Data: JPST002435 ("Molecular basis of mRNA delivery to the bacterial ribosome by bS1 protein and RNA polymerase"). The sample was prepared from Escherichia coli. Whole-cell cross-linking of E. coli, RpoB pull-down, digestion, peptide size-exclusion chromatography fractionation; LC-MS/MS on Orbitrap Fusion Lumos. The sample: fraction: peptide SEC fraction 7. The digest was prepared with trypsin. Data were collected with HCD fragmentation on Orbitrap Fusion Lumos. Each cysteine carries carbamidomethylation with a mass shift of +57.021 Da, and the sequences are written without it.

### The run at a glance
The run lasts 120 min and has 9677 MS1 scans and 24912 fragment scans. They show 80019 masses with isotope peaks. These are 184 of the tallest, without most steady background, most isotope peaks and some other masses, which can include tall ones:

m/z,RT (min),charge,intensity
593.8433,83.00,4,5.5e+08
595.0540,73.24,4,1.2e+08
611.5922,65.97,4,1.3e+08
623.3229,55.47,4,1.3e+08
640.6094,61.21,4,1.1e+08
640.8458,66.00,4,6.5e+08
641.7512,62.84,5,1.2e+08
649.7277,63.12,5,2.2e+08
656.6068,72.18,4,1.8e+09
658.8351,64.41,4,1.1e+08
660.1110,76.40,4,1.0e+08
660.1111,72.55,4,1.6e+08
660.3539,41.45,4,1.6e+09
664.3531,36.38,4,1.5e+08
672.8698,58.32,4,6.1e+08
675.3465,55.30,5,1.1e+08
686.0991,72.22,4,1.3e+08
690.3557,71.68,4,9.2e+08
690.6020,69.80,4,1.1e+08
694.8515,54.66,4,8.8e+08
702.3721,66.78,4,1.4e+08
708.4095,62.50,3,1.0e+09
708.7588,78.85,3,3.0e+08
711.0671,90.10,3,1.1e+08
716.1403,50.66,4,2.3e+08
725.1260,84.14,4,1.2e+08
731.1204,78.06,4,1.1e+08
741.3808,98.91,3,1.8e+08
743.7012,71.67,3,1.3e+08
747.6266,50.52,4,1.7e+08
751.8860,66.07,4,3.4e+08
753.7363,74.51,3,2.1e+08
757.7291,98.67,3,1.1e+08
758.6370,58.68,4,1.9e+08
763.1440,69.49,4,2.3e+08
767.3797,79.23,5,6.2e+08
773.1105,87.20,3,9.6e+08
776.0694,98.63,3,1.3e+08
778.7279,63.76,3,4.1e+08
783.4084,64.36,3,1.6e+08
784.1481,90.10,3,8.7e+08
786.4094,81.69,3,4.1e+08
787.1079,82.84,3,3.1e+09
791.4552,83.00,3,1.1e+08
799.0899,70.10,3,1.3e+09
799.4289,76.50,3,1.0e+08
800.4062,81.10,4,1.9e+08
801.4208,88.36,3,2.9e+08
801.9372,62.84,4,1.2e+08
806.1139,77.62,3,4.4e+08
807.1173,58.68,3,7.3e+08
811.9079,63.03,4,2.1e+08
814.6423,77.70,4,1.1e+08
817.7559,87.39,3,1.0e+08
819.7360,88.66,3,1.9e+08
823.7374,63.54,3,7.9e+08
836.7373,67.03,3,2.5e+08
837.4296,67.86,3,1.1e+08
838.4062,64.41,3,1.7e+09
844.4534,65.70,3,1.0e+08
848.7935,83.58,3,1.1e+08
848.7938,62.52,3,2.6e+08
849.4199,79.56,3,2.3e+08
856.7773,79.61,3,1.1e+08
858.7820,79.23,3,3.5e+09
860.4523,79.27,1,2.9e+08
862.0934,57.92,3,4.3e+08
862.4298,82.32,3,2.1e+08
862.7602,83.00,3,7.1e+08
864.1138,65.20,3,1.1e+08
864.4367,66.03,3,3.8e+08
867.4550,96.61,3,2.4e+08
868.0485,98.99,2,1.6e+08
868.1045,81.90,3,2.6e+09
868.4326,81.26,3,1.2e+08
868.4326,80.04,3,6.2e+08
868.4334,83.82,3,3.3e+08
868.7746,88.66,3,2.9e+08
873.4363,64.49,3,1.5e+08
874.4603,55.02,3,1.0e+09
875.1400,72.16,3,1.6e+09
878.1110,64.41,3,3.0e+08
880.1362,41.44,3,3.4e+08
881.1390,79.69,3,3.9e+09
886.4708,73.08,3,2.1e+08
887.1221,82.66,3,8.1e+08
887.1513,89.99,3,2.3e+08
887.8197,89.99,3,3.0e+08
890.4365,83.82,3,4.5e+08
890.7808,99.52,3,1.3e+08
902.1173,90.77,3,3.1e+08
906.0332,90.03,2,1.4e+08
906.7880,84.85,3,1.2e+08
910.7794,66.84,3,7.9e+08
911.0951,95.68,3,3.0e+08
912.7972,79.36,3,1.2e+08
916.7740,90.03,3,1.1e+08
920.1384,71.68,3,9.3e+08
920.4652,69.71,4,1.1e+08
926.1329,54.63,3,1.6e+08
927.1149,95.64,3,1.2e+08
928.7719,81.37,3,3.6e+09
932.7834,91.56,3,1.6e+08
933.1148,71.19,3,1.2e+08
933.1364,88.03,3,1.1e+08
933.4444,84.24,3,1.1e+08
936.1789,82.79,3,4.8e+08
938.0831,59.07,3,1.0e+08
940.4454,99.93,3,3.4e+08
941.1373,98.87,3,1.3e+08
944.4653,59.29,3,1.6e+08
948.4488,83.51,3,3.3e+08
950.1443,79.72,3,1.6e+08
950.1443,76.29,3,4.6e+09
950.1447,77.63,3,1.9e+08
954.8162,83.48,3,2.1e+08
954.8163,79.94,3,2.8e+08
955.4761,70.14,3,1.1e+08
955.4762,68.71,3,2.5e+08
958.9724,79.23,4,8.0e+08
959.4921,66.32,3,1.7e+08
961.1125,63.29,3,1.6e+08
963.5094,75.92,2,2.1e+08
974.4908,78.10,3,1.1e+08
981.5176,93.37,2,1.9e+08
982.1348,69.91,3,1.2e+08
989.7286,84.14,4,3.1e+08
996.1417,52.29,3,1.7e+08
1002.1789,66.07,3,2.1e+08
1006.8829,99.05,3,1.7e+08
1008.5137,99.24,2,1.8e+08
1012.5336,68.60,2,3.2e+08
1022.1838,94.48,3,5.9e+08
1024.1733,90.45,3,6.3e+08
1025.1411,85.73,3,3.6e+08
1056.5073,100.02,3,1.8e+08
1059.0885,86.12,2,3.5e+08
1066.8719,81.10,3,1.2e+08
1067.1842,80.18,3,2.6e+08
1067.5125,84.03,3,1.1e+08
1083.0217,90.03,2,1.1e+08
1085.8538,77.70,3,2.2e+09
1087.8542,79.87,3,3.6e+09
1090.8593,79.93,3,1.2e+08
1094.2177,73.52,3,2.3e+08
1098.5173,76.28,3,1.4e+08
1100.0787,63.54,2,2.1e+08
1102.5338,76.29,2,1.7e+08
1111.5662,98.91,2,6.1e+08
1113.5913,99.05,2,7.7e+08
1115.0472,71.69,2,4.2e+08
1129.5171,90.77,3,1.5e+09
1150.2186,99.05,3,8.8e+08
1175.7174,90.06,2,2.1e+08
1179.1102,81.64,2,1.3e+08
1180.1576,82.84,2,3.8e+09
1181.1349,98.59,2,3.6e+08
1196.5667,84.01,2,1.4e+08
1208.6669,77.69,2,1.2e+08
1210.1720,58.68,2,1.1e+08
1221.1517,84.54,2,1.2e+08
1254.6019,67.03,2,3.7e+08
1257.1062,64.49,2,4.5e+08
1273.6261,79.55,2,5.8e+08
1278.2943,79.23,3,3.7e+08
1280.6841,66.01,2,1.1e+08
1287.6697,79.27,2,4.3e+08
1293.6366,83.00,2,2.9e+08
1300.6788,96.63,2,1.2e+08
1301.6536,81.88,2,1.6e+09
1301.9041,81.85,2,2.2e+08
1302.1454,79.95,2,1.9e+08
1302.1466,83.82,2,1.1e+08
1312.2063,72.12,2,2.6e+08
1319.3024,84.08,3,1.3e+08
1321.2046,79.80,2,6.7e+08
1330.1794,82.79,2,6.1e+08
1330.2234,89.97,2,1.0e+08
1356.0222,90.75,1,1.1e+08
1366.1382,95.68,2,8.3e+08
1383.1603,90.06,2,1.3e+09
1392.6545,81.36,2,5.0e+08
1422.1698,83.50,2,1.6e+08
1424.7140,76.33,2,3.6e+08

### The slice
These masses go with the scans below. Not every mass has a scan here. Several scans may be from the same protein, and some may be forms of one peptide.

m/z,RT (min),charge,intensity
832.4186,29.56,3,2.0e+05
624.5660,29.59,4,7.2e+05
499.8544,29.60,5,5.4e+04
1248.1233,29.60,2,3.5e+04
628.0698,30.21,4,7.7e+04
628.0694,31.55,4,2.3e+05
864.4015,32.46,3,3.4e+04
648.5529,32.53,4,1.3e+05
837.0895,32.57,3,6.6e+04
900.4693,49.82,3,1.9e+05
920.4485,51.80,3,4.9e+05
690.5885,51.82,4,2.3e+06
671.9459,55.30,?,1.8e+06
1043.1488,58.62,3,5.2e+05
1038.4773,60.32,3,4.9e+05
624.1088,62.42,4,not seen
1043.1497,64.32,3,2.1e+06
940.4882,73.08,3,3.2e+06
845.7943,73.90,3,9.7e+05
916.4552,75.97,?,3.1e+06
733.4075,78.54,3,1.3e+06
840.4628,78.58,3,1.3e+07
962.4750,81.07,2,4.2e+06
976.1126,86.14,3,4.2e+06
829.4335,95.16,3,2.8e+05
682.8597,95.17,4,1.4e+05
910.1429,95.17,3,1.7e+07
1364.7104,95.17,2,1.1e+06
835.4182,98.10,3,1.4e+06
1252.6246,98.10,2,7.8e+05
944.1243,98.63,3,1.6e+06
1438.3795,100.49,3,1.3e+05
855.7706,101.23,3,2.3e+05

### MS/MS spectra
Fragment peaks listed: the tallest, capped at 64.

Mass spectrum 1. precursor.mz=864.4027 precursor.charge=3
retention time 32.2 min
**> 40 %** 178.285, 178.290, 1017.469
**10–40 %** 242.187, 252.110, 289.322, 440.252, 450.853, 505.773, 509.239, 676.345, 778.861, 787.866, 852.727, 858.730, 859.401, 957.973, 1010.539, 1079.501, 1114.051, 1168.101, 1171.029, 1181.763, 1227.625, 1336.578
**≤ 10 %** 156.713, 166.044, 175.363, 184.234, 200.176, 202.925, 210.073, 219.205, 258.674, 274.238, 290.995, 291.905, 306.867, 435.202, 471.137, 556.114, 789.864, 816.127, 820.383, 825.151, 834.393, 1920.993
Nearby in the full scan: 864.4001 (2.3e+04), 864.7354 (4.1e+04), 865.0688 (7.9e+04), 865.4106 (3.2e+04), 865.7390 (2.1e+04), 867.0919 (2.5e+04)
Ranking:
1) IHHHGLLAMTDCSTPEDGLACQK [very likely]
Source protein: Putative N-acetylmannosamine-6-phosphate 2-epimerase (nanE, P0A761)
Interpreted peaks:
mz,ion
435.202,y3
440.252,b8^2
505.773,b9^2
509.239,y9^2
676.345,y6
778.861,b14-H2O^2
787.866,b14^2
858.730,prec-NH3^3
1010.539,b9
1017.469,y9
1171.029,y21^2

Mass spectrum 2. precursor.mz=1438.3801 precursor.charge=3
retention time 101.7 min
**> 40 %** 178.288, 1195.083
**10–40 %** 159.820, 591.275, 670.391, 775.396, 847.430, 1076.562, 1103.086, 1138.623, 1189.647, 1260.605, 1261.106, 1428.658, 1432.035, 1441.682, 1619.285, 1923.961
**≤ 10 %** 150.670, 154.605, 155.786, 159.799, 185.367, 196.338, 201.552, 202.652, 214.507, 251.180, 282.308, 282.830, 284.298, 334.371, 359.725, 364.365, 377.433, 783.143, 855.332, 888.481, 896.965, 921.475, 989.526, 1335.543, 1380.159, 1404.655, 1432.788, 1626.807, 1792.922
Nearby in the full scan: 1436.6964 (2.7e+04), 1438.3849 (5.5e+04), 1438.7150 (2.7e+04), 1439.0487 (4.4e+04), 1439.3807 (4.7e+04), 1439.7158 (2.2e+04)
Ranking: none found

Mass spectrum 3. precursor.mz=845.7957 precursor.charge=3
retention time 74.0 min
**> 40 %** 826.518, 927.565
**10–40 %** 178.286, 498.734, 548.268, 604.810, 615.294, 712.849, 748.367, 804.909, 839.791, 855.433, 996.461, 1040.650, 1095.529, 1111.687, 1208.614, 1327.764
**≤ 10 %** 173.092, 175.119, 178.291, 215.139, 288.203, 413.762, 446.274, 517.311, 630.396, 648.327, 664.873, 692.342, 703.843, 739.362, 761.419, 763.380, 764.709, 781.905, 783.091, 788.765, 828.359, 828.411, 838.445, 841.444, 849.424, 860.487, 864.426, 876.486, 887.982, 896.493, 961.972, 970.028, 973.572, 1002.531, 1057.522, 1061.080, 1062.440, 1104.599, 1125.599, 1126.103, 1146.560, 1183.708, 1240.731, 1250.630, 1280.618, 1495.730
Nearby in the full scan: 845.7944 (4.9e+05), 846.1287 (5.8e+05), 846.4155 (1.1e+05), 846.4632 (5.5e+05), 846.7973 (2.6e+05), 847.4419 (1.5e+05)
Ranking:
1) ALHQAAAGEM[Oxidation]VLSEALTPVLAASLR [near certain]
Source protein: Nitrate/nitrite response regulator protein NarL (narL, P0AF30)
Interpreted peaks:
mz,ion
175.119,y1
215.139,int(LT)
288.203,y2
413.762,y8^2
446.274,y4
498.734,b10^2
517.311,y5
548.268,b11^2
604.810,b12^2
630.396,y6
648.327,b13^2
703.843,b14-H2O^2
712.849,b14^2
739.362,b15-H2O^2
748.367,b15^2
804.909,b16^2
826.518,y8
839.791,prec-H2O^3
849.424,b9
855.433,b17^2
927.565,y9
996.461,b10
1040.650,y10
1095.529,b11
1111.687,y11
1208.614,b12
1240.731,y12
1327.764,y13
1495.730,b15

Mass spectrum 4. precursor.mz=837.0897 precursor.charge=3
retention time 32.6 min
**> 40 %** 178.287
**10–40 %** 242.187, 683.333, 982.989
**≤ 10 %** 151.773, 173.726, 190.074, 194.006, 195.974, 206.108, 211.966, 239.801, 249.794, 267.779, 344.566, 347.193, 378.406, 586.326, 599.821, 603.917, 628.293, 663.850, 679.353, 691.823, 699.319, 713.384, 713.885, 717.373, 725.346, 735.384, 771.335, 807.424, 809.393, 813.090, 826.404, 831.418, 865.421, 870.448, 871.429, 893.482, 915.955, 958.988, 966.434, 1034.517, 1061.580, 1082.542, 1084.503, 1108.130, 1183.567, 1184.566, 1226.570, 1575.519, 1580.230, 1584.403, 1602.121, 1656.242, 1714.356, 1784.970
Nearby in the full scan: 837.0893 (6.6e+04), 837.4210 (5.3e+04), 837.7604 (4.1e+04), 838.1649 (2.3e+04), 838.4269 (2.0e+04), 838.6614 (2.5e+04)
Ranking:
1) GKEQHVTIPAHQVNAEFFEE[Methyl]GK [long shot]
Source protein: Glutamine synthetase (glnA, P0A9C7), if the peptide is right
Interpreted peaks:
mz,ion
347.193,y3
599.821,b11^2
663.850,b12^2
679.353,b6
713.384,b13^2
713.885,b13^2 M+1
831.418,prec-NH3^3
870.448,b16^2
893.482,b8
915.955,y16^2
1061.580,b10
1084.503,y9
1183.567,y10
1184.566,y10 M+1

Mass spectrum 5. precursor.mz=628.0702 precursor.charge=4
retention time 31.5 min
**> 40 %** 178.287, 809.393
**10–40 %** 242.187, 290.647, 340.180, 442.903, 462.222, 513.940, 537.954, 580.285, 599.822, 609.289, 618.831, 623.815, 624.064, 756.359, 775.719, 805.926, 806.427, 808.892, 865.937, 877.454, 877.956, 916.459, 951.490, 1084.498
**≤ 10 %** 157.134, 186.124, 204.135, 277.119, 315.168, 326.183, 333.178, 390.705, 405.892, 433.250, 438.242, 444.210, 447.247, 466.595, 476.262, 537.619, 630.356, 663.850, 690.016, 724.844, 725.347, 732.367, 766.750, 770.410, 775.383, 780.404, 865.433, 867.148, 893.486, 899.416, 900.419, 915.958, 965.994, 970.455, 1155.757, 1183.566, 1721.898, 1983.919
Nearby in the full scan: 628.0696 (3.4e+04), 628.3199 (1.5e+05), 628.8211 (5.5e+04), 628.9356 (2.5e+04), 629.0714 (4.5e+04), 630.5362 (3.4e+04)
Ranking:
1) GKEQHVTIPAHQVNAE[Methyl]FFEEGK [very likely]
Source protein: Glutamine synthetase (glnA, P0A9C7)
Interpreted peaks:
mz,ion
186.124,b2
204.135,y2
277.119,int(FE)
290.647,b5^2
315.168,b3
333.178,y3
340.180,b6^2
390.705,b7^2
438.242,b8-H2O^2
442.903,b12^3
444.210,y4-H2O
447.247,b8^2
462.222,y4
513.940,b14^3
537.619,b15^3
537.954,b15^3 M+1
580.285,b5
599.822,b11^2
609.289,y5
623.815,prec-NH3^4
624.064,prec-NH3^4 M+1
663.850,b12^2
724.844,y12^2
725.347,y12^2 M+1
732.367,y19^3
756.359,y6
770.410,b14^2
775.383,y20^3
775.719,y20^3 M+1
780.404,b7
805.926,b15^2
806.427,b15^2 M+1
808.892,y14^2
809.393,y14^2 M+1
865.433,y15^2
877.454,b16^2
877.956,b16^2 M+1
893.486,b8
899.416,y7
915.958,y16^2
916.459,y16^2 M+1
970.455,y8
1084.498,y9
1183.566,y10

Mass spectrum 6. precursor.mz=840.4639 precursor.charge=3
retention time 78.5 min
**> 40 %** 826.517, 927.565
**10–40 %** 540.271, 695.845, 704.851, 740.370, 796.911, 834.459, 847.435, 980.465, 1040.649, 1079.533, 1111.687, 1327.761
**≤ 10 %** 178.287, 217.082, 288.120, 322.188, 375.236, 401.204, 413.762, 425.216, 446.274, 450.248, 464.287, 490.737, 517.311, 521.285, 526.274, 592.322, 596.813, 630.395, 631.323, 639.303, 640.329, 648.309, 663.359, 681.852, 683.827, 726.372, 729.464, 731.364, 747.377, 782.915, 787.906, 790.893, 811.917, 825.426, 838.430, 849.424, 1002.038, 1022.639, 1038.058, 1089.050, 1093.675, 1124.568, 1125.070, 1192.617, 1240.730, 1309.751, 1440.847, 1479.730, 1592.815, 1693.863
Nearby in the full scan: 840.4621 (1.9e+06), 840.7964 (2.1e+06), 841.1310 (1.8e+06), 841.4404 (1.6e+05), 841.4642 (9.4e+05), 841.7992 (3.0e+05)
Compared with scan 3, the neutral mass is about 16.00 Da lighter. The peaks in common include that scan's y6, y8, y8^2, y9, y10, y11, y12 and y13. Moved by the same mass, divided by the ion's charge: scan 3's b10 to 980.465, b10^2 to 490.737, b11 to 1079.533, b11^2 to 540.271, b12 to 1192.617.
Ranking:
1) ALHQAAAGEMVLSEALTPVLAASLR [near certain]
Source protein: Nitrate/nitrite response regulator protein NarL (narL, P0AF30)
Interpreted peaks:
mz,ion
217.082,int(SE)
288.120,int(SEA)
322.188,b3
375.236,y3
401.204,int(LSEA)
413.762,y8^2
425.216,b9^2
446.274,y4
450.248,b4
464.287,y9^2
490.737,b10^2
517.311,y5
521.285,b5
540.271,b11^2
592.322,b6
596.813,b12^2
630.395,y6
631.323,b13-H2O^2
640.329,b13^2
663.359,b7
695.845,b14-H2O^2
704.851,b14^2
729.464,y7
731.364,b15-H2O^2
740.370,b15^2
787.906,b16-H2O^2
796.911,b16^2
826.517,y8
834.459,prec-H2O^3
838.430,b17-H2O^2
847.435,b17^2
849.424,b9
927.565,y9
980.465,b10
1002.038,b20^2
1022.639,y10-H2O
1040.649,y10
1079.533,b11
1093.675,y11-H2O
1111.687,y11
1192.617,b12
1240.730,y12
1309.751,y13-H2O
1327.761,y13
1440.847,y14
1479.730,b15
1592.815,b16
1693.863,b17

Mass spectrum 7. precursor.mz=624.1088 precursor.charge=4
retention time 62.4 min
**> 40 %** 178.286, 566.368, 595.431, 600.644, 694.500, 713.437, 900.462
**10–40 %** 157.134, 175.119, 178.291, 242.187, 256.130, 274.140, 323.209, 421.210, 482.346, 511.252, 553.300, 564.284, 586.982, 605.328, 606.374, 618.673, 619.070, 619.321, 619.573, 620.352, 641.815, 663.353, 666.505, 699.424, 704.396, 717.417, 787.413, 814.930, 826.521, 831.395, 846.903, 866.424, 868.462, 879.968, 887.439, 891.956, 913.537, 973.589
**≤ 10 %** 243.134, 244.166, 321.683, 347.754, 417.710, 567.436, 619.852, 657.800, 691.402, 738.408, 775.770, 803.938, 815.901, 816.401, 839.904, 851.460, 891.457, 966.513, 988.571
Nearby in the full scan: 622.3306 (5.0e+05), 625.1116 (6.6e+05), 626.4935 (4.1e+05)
Ranking: unidentified

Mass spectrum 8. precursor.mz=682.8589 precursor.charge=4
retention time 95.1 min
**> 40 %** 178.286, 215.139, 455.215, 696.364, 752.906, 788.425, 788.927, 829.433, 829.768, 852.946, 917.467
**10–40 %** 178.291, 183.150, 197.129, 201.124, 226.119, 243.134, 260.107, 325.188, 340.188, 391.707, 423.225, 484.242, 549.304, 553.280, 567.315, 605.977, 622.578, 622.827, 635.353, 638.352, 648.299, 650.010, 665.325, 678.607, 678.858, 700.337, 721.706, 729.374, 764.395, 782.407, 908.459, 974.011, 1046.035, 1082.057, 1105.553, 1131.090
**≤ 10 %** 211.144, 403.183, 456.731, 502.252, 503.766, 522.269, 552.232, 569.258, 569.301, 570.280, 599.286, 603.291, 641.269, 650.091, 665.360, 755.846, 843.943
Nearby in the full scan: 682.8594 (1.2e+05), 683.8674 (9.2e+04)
Ranking:
1) EIPQVAGSLEEALNELDLDREFLK [very likely]
Source protein: Glutamine synthetase (glnA, P0A9C7)
Interpreted peaks:
mz,ion
183.150,int(IP-CO)
201.124,int(SL)
211.144,int(IP)
215.139,a2
226.119,int(PQ)
243.134,b2
325.188,int(PQV)
340.188,b3
549.304,b5-H2O
567.315,b5
638.352,b6
678.607,prec-NH3^4
678.858,prec-NH3^4 M+1
696.364,y11^2
752.906,y12^2
764.395,b8-H2O
782.407,b8
788.425,y13^2
788.927,y13^2 M+1
829.433,y22^3
829.768,y22^3 M+1
843.943,y14-H2O^2
852.946,y14^2
908.459,y15-H2O^2
917.467,y15^2
974.011,y16^2
1046.035,y18^2
1131.090,y20^2

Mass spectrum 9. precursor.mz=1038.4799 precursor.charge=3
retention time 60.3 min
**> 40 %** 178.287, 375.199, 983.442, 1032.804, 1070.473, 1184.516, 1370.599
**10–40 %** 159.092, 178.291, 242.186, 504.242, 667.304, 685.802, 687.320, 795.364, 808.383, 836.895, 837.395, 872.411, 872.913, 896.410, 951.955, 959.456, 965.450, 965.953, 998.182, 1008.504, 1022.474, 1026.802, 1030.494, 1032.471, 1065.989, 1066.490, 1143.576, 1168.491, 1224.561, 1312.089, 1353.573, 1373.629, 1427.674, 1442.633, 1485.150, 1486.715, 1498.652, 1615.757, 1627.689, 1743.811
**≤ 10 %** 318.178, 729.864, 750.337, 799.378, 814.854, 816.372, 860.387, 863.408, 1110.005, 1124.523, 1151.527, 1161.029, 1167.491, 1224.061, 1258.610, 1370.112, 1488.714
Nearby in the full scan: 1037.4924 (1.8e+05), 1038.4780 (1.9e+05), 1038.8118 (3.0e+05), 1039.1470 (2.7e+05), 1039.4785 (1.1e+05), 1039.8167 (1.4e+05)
Ranking:
1) FGSSISGSHVAIDDIEGAWNSSTQYEGGNK [near certain]
Source protein: Glutamine synthetase (glnA, P0A9C7)
Interpreted peaks:
mz,ion
159.092,Imm-W
318.178,y3
375.199,y4
504.242,y5
667.304,y6
685.802,y12^2
687.320,b14^2
795.364,y7
799.378,b16-H2O^2
808.383,b16^2
836.895,b17^2
837.395,b17^2 M+1
860.387,b9
863.408,b18-H2O^2
872.411,b18^2
872.913,b18^2 M+1
896.410,y8
959.456,b10
965.450,b19^2
965.953,b19^2 M+1
983.442,y9
1022.474,b20^2
1030.494,b11
1032.471,prec-H2O^3
1032.804,prec-NH3^3
1065.989,b21^2
1066.490,b21^2 M+1
1070.473,y10
1143.576,b12
1167.491,y11-NH3
1168.491,y11-NH3 M+1
1184.516,y11
1224.061,b24^2
1224.561,b24^2 M+1
1258.610,b13
1353.573,y12-NH3
1370.112,b26^2
1370.599,y12
1373.629,b14
1486.715,b15
1498.652,y14
1615.757,b16
1627.689,y15
1743.811,b18

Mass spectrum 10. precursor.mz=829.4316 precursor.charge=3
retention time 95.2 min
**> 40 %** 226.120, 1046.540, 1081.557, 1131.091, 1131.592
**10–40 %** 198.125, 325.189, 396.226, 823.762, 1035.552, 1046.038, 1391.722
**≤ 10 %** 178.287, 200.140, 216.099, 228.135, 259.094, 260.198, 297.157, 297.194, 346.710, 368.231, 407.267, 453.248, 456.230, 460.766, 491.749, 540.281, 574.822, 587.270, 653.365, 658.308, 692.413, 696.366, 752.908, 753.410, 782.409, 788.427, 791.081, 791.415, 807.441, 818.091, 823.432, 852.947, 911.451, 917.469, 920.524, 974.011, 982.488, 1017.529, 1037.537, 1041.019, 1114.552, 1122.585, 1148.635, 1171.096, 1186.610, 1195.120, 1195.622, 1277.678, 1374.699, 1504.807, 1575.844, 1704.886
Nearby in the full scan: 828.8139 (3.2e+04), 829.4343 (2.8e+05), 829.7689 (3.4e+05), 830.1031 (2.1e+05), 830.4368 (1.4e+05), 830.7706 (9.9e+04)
Compared with scan 8, this peptide measures about 242.13 Da lighter. The two peak together, so the shorter may have broken off the longer in the ion source. Shared peaks include scan 8's y11^2, y12^2, y13^2, y14^2, y15^2, y16^2, y18^2 and y20^2. Shifted by that mass: scan 8's b5 to 325.189 (b3 here), b6 to 396.226 (b4 here), b8 to 540.281 (b6 here).
Ranking:
1) PQVAGSLEEALNELDLDREFLK [near certain]
Source protein: Glutamine synthetase (glnA, P0A9C7)
Interpreted peaks:
mz,ion
198.125,a2
200.140,int(QV-CO)
216.099,int(AGS)
226.120,b2
228.135,int(QV)
259.094,int(EE)
260.198,y2
297.194,a3
325.189,b3
346.710,y5^2
368.231,a4
396.226,b4
407.267,y3
453.248,b5
460.766,y7^2
540.281,b6
574.822,y9^2
653.365,b7
692.413,y5
696.366,y11^2
752.908,y12^2
753.410,y12^2 M+1
782.409,b8
788.427,y13^2
807.441,y6
823.432,prec-H2O^3
823.762,prec-NH3^3
852.947,y14^2
911.451,b9
917.469,y15^2
920.524,y7
974.011,y16^2
982.488,b10
1017.529,y17^2
1035.552,y8
1046.038,y18^2
1046.540,y18^2 M+1
1081.557,y19^2
1122.585,y20-NH3^2
1131.091,y20^2
1131.592,y20^2 M+1
1148.635,y9
1186.610,y21-NH3^2
1195.120,y21^2
1195.622,y21^2 M+1
1277.678,y10
1374.699,y11-NH3
1391.722,y11
1504.807,y12
1575.844,y13
1704.886,y14

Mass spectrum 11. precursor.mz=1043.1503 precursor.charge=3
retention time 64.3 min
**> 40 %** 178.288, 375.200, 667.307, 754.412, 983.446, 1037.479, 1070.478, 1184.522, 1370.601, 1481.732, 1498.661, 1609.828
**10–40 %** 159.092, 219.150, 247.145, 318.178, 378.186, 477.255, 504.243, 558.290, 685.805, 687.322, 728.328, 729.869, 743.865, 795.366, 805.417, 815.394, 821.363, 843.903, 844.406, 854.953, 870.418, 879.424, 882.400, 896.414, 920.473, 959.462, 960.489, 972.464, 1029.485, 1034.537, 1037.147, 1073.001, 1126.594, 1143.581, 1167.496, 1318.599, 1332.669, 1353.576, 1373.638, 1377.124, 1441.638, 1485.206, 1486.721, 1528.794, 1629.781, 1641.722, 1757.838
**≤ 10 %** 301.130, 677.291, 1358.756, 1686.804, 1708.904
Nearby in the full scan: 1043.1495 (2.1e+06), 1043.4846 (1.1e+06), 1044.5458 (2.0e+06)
Compared with scan 9, this peptide measures about 14.01 Da heavier. Recurring here: scan 9's y7, y8, y9, y10, y11, y12, y12^2 and y14. Moved by the same mass, divided by the ion's charge: scan 9's b16 to 1629.781, b16^2 to 815.394, b17^2 to 843.903, b18 to 1757.838, b18^2 to 879.424.
Ranking:
1) FGSSISGSHVAIDDIE[Methyl]GAWNSSTQYEGGNK [very likely]
Source protein: Glutamine synthetase (glnA, P0A9C7)
Interpreted peaks:
mz,ion
159.092,Imm-W
301.130,int(WN)
318.178,y3
375.200,y4
504.243,y5
667.307,y6
677.291,y12-NH3^2
685.805,y12^2
687.322,b14^2
743.865,b15^2
795.366,y7
815.394,b16^2
821.363,y15^2
843.903,b17^2
844.406,b17^2 M+1
870.418,b18-H2O^2
879.424,b18^2
896.414,y8
959.462,b10
972.464,b19^2
983.446,y9
1029.485,b20^2
1037.147,prec-H2O^3
1037.479,prec-NH3^3
1070.478,y10
1073.001,b21^2
1143.581,b12
1167.496,y11-NH3
1184.522,y11
1318.599,y25^2
1353.576,y12-NH3
1370.601,y12
1373.638,b14
1377.124,b26^2
1441.638,y13
1486.721,b15
1498.661,y14
1629.781,b16
1641.722,y15
1686.804,b17
1757.838,b18

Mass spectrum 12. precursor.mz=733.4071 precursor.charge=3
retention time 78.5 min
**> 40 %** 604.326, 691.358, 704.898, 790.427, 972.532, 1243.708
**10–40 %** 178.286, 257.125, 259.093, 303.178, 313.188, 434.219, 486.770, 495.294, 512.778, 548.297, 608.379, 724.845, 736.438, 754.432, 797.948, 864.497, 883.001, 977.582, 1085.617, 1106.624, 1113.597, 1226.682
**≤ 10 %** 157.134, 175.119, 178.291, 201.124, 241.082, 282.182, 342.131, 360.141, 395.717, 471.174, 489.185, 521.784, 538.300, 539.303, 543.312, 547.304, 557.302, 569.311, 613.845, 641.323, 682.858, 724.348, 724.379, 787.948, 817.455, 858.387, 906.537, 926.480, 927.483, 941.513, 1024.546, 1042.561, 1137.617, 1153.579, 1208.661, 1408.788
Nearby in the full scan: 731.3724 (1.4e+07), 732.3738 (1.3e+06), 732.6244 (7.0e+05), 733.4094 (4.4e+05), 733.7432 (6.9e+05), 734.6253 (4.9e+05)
Ranking: not identified

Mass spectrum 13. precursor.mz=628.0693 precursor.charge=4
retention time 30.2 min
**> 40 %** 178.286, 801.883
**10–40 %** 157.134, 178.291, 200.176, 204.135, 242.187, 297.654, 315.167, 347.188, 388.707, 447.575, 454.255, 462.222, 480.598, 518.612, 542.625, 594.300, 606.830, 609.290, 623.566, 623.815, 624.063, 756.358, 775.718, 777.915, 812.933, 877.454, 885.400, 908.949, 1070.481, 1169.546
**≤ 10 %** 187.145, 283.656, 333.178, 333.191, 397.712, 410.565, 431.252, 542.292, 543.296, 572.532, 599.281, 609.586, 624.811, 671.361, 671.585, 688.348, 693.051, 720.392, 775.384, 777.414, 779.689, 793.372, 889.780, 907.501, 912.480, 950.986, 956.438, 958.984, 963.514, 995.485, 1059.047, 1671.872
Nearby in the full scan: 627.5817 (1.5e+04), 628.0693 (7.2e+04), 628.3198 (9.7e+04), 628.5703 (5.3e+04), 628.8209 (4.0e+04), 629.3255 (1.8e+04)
Same precursor as scan 5. A modification may sit on another residue here, which would move the fragments between the two sites. The peaks in common include scan 5's b16^2, y2, y3, y4, y5, y6 and y20^3.
Ranking:
1) GKE[Methyl]QHVTIPAHQVNAEFFEEGK [likely]
2) GK[Methyl]EQHVTIPAHQVNAEFFEEGK [long shot]
Source protein: Glutamine synthetase (glnA, P0A9C7)
Interpreted peaks, assuming the first:
mz,ion
204.135,y2
297.654,b5^2
315.167,y3-H2O
333.178,y3
347.188,b6^2
388.707,b7-H2O^2
397.712,b7^2
447.575,b12^3
454.255,b8^2
462.222,y4
480.598,b13^3
518.612,b14^3
542.292,b15^3
542.625,b15^3 M+1
594.300,b5
606.830,b11^2
609.290,y5
623.566,prec-H2O^4
623.815,prec-NH3^4
624.063,prec-NH3^4 M+1
720.392,b13^2
756.358,y6
775.384,y20^3
775.718,y20^3 M+1
777.414,b14^2
777.915,b14^2 M+1
793.372,y14-NH3^2
801.883,y14^2
812.933,b15^2
877.454,b16^2
885.400,y7
907.501,b8
908.949,y16^2
950.986,b17^2
956.438,y8
1070.481,y9
1169.546,y10

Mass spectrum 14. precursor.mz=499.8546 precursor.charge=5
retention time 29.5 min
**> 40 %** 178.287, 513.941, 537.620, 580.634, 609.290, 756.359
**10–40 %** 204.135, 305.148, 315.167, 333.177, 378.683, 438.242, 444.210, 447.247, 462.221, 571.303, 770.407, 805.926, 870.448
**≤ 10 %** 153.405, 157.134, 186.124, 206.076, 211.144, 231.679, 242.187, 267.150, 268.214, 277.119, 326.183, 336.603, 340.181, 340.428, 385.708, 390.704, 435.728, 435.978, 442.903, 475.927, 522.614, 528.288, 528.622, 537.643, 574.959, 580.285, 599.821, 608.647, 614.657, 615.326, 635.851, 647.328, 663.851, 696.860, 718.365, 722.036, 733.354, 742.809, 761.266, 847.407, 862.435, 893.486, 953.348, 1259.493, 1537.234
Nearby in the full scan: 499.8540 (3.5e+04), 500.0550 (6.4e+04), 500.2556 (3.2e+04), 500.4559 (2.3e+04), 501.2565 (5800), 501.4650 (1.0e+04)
Relative to scan 5, the neutral mass is about 14.02 Da lighter. The peaks in common include scan 5's b14^3, b15^2, b15^3, y2, y3, y4, y5 and y6. Moved by the same mass, divided by the ion's charge: scan 5's b16^2 to 870.448.
Ranking:
1) GKEQHVTIPAHQVNAEFFEEGK [near certain]
Source protein: Glutamine synthetase (glnA, P0A9C7)
Interpreted peaks:
mz,ion
186.124,b2
204.135,y2
211.144,int(IP)
277.119,int(EF)
305.148,y5^2
315.167,b3
333.177,y3
340.181,b6^2
378.683,y6^2
390.704,b7^2
438.242,b8-H2O^2
442.903,b12^3
444.210,y4-H2O
447.247,b8^2
462.221,y4
475.927,b13^3
513.941,b14^3
537.620,b15^3
580.285,b5
580.634,b16^3
599.821,b11^2
609.290,y5
647.328,int(PAHQVN)
663.851,b12^2
756.359,y6
770.407,b14^2
805.926,b15^2
870.448,b16^2
893.486,b8

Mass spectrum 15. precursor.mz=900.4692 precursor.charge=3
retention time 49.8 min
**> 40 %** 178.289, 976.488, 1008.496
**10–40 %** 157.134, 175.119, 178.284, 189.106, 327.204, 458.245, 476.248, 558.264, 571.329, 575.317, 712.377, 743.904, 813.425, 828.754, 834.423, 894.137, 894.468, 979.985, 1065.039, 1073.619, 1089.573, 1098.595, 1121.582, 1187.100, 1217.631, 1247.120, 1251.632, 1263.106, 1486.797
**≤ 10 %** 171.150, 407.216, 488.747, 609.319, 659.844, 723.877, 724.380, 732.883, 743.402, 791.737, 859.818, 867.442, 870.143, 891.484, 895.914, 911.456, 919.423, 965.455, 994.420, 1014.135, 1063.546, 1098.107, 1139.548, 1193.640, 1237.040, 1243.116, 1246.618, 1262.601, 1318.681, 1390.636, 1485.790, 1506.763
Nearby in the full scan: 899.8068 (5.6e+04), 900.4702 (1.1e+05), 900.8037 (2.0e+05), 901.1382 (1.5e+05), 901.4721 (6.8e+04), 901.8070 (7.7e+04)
Ranking:
1) VVQMLLGHSDLSTTQIYTHVATER [near certain]
Source protein: Tyrosine recombinase XerD (xerD, Q8X574)
Interpreted peaks:
mz,ion
171.150,a2
175.119,y1
327.204,b3
407.216,y7^2
458.245,b4
476.248,y4
488.747,y8^2
571.329,b5
575.317,y5
609.319,y10^2
659.844,y11^2
712.377,y6
732.883,b14-H2O^2
791.737,y21^3
813.425,y7
834.423,y22^3
867.442,y23^3
894.468,prec-H2O^3
911.456,y16^2
976.488,y8
979.985,y17^2
1008.496,y18^2
1065.039,y19^2
1089.573,y9
1121.582,y20^2
1187.100,y21^2
1193.640,b11
1217.631,y10
1318.681,y11
1506.763,y13

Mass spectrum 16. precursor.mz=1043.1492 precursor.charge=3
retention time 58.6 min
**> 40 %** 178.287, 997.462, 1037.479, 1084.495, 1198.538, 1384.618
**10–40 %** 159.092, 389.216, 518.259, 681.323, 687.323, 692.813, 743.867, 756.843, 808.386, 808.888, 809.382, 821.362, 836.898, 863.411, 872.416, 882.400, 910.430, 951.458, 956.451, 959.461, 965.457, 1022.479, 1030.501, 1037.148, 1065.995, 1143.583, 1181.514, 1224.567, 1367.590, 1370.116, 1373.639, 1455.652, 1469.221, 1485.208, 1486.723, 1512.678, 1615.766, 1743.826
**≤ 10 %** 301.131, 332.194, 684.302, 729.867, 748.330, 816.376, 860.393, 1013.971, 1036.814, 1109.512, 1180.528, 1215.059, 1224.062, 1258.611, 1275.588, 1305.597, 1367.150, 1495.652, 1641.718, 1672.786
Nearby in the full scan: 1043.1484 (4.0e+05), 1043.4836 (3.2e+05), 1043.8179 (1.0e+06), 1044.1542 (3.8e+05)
Ranking: unknown

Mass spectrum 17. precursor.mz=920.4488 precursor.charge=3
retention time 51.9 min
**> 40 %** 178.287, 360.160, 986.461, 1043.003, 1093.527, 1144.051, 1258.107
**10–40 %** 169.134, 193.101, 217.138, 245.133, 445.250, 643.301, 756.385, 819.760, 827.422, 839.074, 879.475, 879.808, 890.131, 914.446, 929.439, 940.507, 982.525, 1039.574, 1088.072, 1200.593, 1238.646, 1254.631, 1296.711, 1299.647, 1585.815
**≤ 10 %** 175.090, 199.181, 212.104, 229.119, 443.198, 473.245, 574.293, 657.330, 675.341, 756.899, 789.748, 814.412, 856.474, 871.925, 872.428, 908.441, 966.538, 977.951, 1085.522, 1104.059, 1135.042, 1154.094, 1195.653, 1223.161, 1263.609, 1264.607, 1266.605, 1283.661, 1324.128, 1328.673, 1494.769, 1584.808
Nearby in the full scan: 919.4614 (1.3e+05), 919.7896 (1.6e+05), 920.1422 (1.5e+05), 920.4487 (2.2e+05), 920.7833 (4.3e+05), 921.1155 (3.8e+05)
Ranking:
1) LMDLTTLNDDDTDEKVIALCHQAK [near certain]
Source protein: Deoxyribose-phosphate aldolase (deoC, P0A6L0)
Interpreted peaks:
mz,ion
217.138,a2
229.119,int(DL)
245.133,b2
360.160,b3
445.250,a4
473.245,b4
574.293,b5
643.301,y5
657.330,b6-H2O
675.341,b6
756.385,y6
756.899,y13^2
814.412,y14^2
827.422,y7
839.074,y22^3
871.925,y15^2
872.428,y15^2 M+1
914.446,prec-H2O^3
929.439,y16^2
940.507,y8
977.951,y17-NH3^2
986.461,y17^2
1039.574,y9
1043.003,y18^2
1093.527,y19^2
1135.042,y20-H2O^2
1144.051,y20^2
1200.593,y21^2
1258.107,y22^2
1296.711,y11
1494.769,y13-H2O

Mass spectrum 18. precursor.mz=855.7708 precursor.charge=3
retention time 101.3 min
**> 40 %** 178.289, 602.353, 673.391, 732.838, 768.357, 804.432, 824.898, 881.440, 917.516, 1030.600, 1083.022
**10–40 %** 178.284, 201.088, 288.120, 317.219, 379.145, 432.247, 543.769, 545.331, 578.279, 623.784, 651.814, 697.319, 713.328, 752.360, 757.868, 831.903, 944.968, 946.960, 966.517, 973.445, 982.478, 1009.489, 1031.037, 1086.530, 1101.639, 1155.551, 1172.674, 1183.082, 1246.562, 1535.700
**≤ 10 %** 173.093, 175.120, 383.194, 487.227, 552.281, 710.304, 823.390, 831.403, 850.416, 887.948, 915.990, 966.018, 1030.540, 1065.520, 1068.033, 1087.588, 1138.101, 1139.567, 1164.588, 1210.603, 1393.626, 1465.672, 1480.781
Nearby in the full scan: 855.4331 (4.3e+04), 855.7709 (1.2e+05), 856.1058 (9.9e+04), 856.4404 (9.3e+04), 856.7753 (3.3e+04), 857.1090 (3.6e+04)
Ranking:
1) FPDPAANPYLCFAALLMAGLDGIK [likely]
2) PFDPAANPYLCFAALLMAGLDGIK [long shot]
Source protein: Glutamine synthetase (glnA, P0A9C7), if the peptide is right
Interpreted peaks, assuming the first:
mz,ion
317.219,y3
379.145,int(CFA)
432.247,y4
545.331,y5
602.353,y6
673.391,y7
713.328,b7
804.432,y8
917.516,y9
973.445,b9
1030.600,y10
1086.530,b10
1101.639,y11
1172.674,y12
1246.562,b11
1393.626,b12
1535.700,b14

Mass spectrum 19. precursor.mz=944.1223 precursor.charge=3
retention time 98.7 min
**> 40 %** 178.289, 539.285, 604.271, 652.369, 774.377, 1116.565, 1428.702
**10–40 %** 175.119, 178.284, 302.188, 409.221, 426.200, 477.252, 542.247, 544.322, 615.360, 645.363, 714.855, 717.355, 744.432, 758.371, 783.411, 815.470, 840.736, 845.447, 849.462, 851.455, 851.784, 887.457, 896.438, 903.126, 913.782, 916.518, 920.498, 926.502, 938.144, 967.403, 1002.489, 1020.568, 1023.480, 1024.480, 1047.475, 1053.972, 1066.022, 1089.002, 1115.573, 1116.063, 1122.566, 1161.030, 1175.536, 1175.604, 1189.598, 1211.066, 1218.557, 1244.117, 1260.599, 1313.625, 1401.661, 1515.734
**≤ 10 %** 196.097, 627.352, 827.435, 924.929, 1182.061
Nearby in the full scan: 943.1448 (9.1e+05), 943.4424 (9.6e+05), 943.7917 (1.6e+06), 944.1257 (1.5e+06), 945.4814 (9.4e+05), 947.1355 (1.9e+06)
Ranking:
1) ENPVLIM[Oxidation]GDM[Oxidation]NISPGDLDIGIGEENR [very likely]
Source protein: a variant or close relative of Exodeoxyribonuclease III (xthA, P09030)
Interpreted peaks:
mz,ion
175.119,y1
604.271,y5
717.355,y6
774.377,y7
887.457,y8
1002.489,y9
1115.573,y10

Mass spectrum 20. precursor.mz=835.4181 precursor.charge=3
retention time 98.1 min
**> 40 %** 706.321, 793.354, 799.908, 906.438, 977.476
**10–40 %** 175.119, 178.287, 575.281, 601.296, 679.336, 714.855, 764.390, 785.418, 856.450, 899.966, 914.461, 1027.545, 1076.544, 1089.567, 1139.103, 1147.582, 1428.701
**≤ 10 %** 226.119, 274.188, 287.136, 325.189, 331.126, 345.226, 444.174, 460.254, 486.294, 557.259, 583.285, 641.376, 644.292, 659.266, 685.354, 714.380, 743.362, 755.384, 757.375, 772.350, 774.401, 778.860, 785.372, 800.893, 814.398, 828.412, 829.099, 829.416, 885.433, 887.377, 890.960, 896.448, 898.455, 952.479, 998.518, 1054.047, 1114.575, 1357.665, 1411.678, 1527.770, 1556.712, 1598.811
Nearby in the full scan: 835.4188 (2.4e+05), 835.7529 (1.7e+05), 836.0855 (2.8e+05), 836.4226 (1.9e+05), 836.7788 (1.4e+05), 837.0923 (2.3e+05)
Ranking:
1) ASGANSILAELSNEAVALSMDDAVR [near certain]
Source protein: 3-hydroxy-5-phosphonooxypentane-2,4-dione thiolase (lsrF, P76143)
Interpreted peaks:
mz,ion
175.119,y1
274.188,y2
287.136,b4
331.126,int(SNE)
345.226,y3
460.254,y4
575.281,y5
583.285,b7-H2O
601.296,b7
706.321,y6
714.380,b8
785.418,b9
793.354,y7
829.416,prec-H2O^3
896.448,b10-H2O
906.438,y8
914.461,b10
952.479,y18^2
977.476,y9
1027.545,b11
1076.544,y10
1114.575,b12
1147.582,y11
1357.665,b14
1411.678,b15-NH3
1428.701,b15
1527.770,b16
1598.811,b17

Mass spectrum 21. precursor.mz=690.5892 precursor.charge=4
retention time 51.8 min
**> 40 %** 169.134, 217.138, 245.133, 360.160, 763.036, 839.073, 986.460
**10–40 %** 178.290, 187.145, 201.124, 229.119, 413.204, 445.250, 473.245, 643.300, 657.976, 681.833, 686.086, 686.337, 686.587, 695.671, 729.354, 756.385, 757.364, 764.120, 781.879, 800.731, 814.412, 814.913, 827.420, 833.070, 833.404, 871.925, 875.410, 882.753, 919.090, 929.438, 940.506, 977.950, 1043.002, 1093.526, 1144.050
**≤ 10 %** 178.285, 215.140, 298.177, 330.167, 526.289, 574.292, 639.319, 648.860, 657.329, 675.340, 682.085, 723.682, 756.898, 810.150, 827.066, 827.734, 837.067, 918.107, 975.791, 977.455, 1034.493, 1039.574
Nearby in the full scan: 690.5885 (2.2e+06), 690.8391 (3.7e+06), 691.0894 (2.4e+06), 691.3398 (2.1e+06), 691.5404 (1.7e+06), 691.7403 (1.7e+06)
Same neutral mass as scan 17, in a different charge state and at about the same time. Recurring here: that scan's y14^2, y15^2, y16^2, y17^2, y18^2, y19^2, y20^2 and y22^3.
Ranking:
1) LMDLTTLNDDDTDEKVIALCHQAK [near certain]
Source protein: Deoxyribose-phosphate aldolase (deoC, P0A6L0)
Interpreted peaks:
mz,ion
187.145,int(LT-CO)
201.124,y2-NH3
215.140,int(LT)
217.138,a2
229.119,int(DL)
245.133,b2
330.167,int(DLT)
360.160,b3
445.250,a4
473.245,b4
574.292,b5
643.300,y5
648.860,y11^2
657.329,b6-H2O
657.976,y17^3
675.340,b6
686.086,prec-H2O^4
686.337,prec-NH3^4
686.587,prec-NH3^4 M+1
695.671,y18^3
729.354,y19^3
756.385,y6
756.898,y13^2
763.036,y20^3
800.731,y21^3
814.412,y14^2
814.913,y14^2 M+1
827.420,y7
839.073,y22^3
871.925,y15^2
882.753,y23^3
929.438,y16^2
940.506,y8
977.455,y17-H2O^2
977.950,y17-NH3^2
986.460,y17^2
1034.493,y18-NH3^2
1039.574,y9
1043.002,y18^2
1093.526,y19^2
1144.050,y20^2

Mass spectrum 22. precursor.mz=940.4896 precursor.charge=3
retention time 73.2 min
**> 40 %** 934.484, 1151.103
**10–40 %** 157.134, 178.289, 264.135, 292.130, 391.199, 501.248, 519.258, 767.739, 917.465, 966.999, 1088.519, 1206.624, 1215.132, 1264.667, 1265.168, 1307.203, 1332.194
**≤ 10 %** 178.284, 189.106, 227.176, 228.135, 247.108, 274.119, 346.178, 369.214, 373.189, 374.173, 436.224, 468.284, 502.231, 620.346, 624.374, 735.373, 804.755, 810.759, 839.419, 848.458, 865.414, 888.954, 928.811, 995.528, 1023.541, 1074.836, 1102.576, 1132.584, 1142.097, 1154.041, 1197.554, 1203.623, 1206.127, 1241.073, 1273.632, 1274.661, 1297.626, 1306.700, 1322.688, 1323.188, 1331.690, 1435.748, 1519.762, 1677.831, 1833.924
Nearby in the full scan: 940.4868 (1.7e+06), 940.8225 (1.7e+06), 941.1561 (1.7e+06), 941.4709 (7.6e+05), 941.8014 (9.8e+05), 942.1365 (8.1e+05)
Ranking:
1) QYVQPGTIVGVGTGSTAAHFIDALGTMK [near certain]
Source protein: Ribose-5-phosphate isomerase A (rpiA, P0A7Z2)
Interpreted peaks:
mz,ion
228.135,int(VQ)
264.135,a2
274.119,b2-H2O
292.130,b2
369.214,int(PGTI)
373.189,b3-H2O
374.173,b3-NH3
391.199,b3
436.224,y4
468.284,int(PGTIV)
501.248,b4-H2O
502.231,b4-NH3
519.258,b4
620.346,y6
735.373,y7
839.419,y17^2
848.458,y8
888.954,y18^2
917.465,y19^2
934.484,prec-H2O^3
966.999,y20^2
995.528,y9
1023.541,y21^2
1102.576,y23^2
1132.584,y10
1142.097,y24-H2O^2
1151.103,y24^2
1203.623,y11
1206.127,y25-H2O^2
1206.624,y25-NH3^2
1215.132,y25^2
1264.667,y26^2
1265.168,y26^2 M+1
1274.661,y12
1519.762,y15
1677.831,y17
1833.924,y19

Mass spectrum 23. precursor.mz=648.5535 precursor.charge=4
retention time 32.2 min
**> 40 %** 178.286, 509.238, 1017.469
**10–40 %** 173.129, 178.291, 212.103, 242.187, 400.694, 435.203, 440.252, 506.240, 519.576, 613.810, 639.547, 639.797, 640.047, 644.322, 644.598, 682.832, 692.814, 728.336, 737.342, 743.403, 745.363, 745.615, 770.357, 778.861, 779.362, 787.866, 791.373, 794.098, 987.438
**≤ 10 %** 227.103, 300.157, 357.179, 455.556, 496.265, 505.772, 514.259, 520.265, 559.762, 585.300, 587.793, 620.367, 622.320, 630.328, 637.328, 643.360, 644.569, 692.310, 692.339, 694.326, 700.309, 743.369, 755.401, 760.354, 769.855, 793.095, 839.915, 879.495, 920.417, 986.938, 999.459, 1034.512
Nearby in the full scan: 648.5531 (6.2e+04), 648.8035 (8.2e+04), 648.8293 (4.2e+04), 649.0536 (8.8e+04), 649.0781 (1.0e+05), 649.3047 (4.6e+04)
The same neutral mass as scan 1, at another charge and at about the same time. The peaks in common include that scan's b8^2, b9^2, b14^2, y3, y9 and y9^2.
Ranking:
1) IHHHGLLAMTDCSTPEDGLACQK [very likely]
Source protein: Putative N-acetylmannosamine-6-phosphate 2-epimerase (nanE, P0A761)
Interpreted peaks:
mz,ion
227.103,int(PE)
357.179,int(DGLA)
435.203,y3
440.252,b8^2
505.772,b9^2
506.240,y4
509.238,y9^2
559.762,y10^2
613.810,b11^2
728.336,b13-H2O^2
737.342,b13^2
778.861,b14-H2O^2
779.362,b14-H2O^2 M+1
787.866,b14^2
791.373,y7
879.495,b8
920.417,y8
986.938,b18^2
987.438,b18^2 M+1
999.459,y9-H2O
1017.469,y9

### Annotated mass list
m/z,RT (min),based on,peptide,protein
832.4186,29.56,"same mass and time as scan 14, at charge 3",GKEQHVTIPAHQVNAEFFEEGK,glnA
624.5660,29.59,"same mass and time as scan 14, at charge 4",GKEQHVTIPAHQVNAEFFEEGK,glnA
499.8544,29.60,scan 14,GKEQHVTIPAHQVNAEFFEEGK,glnA
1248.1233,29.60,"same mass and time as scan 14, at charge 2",GKEQHVTIPAHQVNAEFFEEGK,glnA
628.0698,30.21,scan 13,GKE[Methyl]QHVTIPAHQVNAEFFEEGK (site uncertain),glnA
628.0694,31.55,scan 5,GKEQHVTIPAHQVNAE[Methyl]FFEEGK,glnA
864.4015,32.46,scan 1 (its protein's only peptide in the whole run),IHHHGLLAMTDCSTPEDGLACQK,nanE (rests on one peptide)
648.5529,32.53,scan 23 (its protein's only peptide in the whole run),IHHHGLLAMTDCSTPEDGLACQK,nanE (rests on one peptide)
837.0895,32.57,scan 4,GKEQHVTIPAHQVNAEFFEE[Methyl]GK (only a guess),"glnA, if the peptide is right"
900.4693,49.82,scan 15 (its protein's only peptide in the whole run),VVQMLLGHSDLSTTQIYTHVATER,xerD (rests on one peptide)
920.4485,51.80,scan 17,LMDLTTLNDDDTDEKVIALCHQAK,deoC
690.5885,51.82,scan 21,LMDLTTLNDDDTDEKVIALCHQAK,deoC
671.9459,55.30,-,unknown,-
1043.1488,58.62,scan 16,unknown,-
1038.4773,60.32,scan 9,FGSSISGSHVAIDDIEGAWNSSTQYEGGNK,glnA
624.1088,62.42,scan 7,unknown,-
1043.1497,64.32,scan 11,FGSSISGSHVAIDDIE[Methyl]GAWNSSTQYEGGNK,glnA
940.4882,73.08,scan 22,QYVQPGTIVGVGTGSTAAHFIDALGTMK,rpiA
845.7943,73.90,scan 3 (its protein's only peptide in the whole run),ALHQAAAGEM[Oxidation]VLSEALTPVLAASLR,narL (rests on one peptide)
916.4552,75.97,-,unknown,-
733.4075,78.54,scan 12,unknown,-
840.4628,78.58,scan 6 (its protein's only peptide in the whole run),ALHQAAAGEMVLSEALTPVLAASLR,narL (rests on one peptide)
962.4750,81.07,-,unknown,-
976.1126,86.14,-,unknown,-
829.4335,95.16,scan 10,PQVAGSLEEALNELDLDREFLK,glnA
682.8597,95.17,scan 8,EIPQVAGSLEEALNELDLDREFLK,glnA
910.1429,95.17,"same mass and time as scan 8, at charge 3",EIPQVAGSLEEALNELDLDREFLK,glnA
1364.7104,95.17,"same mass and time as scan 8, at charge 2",EIPQVAGSLEEALNELDLDREFLK,glnA
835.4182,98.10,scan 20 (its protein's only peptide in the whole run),ASGANSILAELSNEAVALSMDDAVR,lsrF (rests on one peptide)
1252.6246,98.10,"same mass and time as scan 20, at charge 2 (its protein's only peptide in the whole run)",ASGANSILAELSNEAVALSMDDAVR,lsrF (rests on one peptide)
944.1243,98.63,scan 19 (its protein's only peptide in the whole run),ENPVLIM[Oxidation]GDM[Oxidation]NISPGDLDIGIGEENR,a variant or close relative of xthA (rests on one peptide)
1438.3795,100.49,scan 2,unknown,-
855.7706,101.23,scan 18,FPDPAANPYLCFAALLMAGLDGIK (uncertain),"glnA, if the peptide is right"

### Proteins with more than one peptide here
- Scans 5, 8, 9, 10, 11, 13 and 14: 4 peptides of Glutamine synthetase (glnA, P0A9C7). These scans cover residues 27-48, 141-170 and 407-430 of its 469 residues. Scans 4 and 18 may belong here too.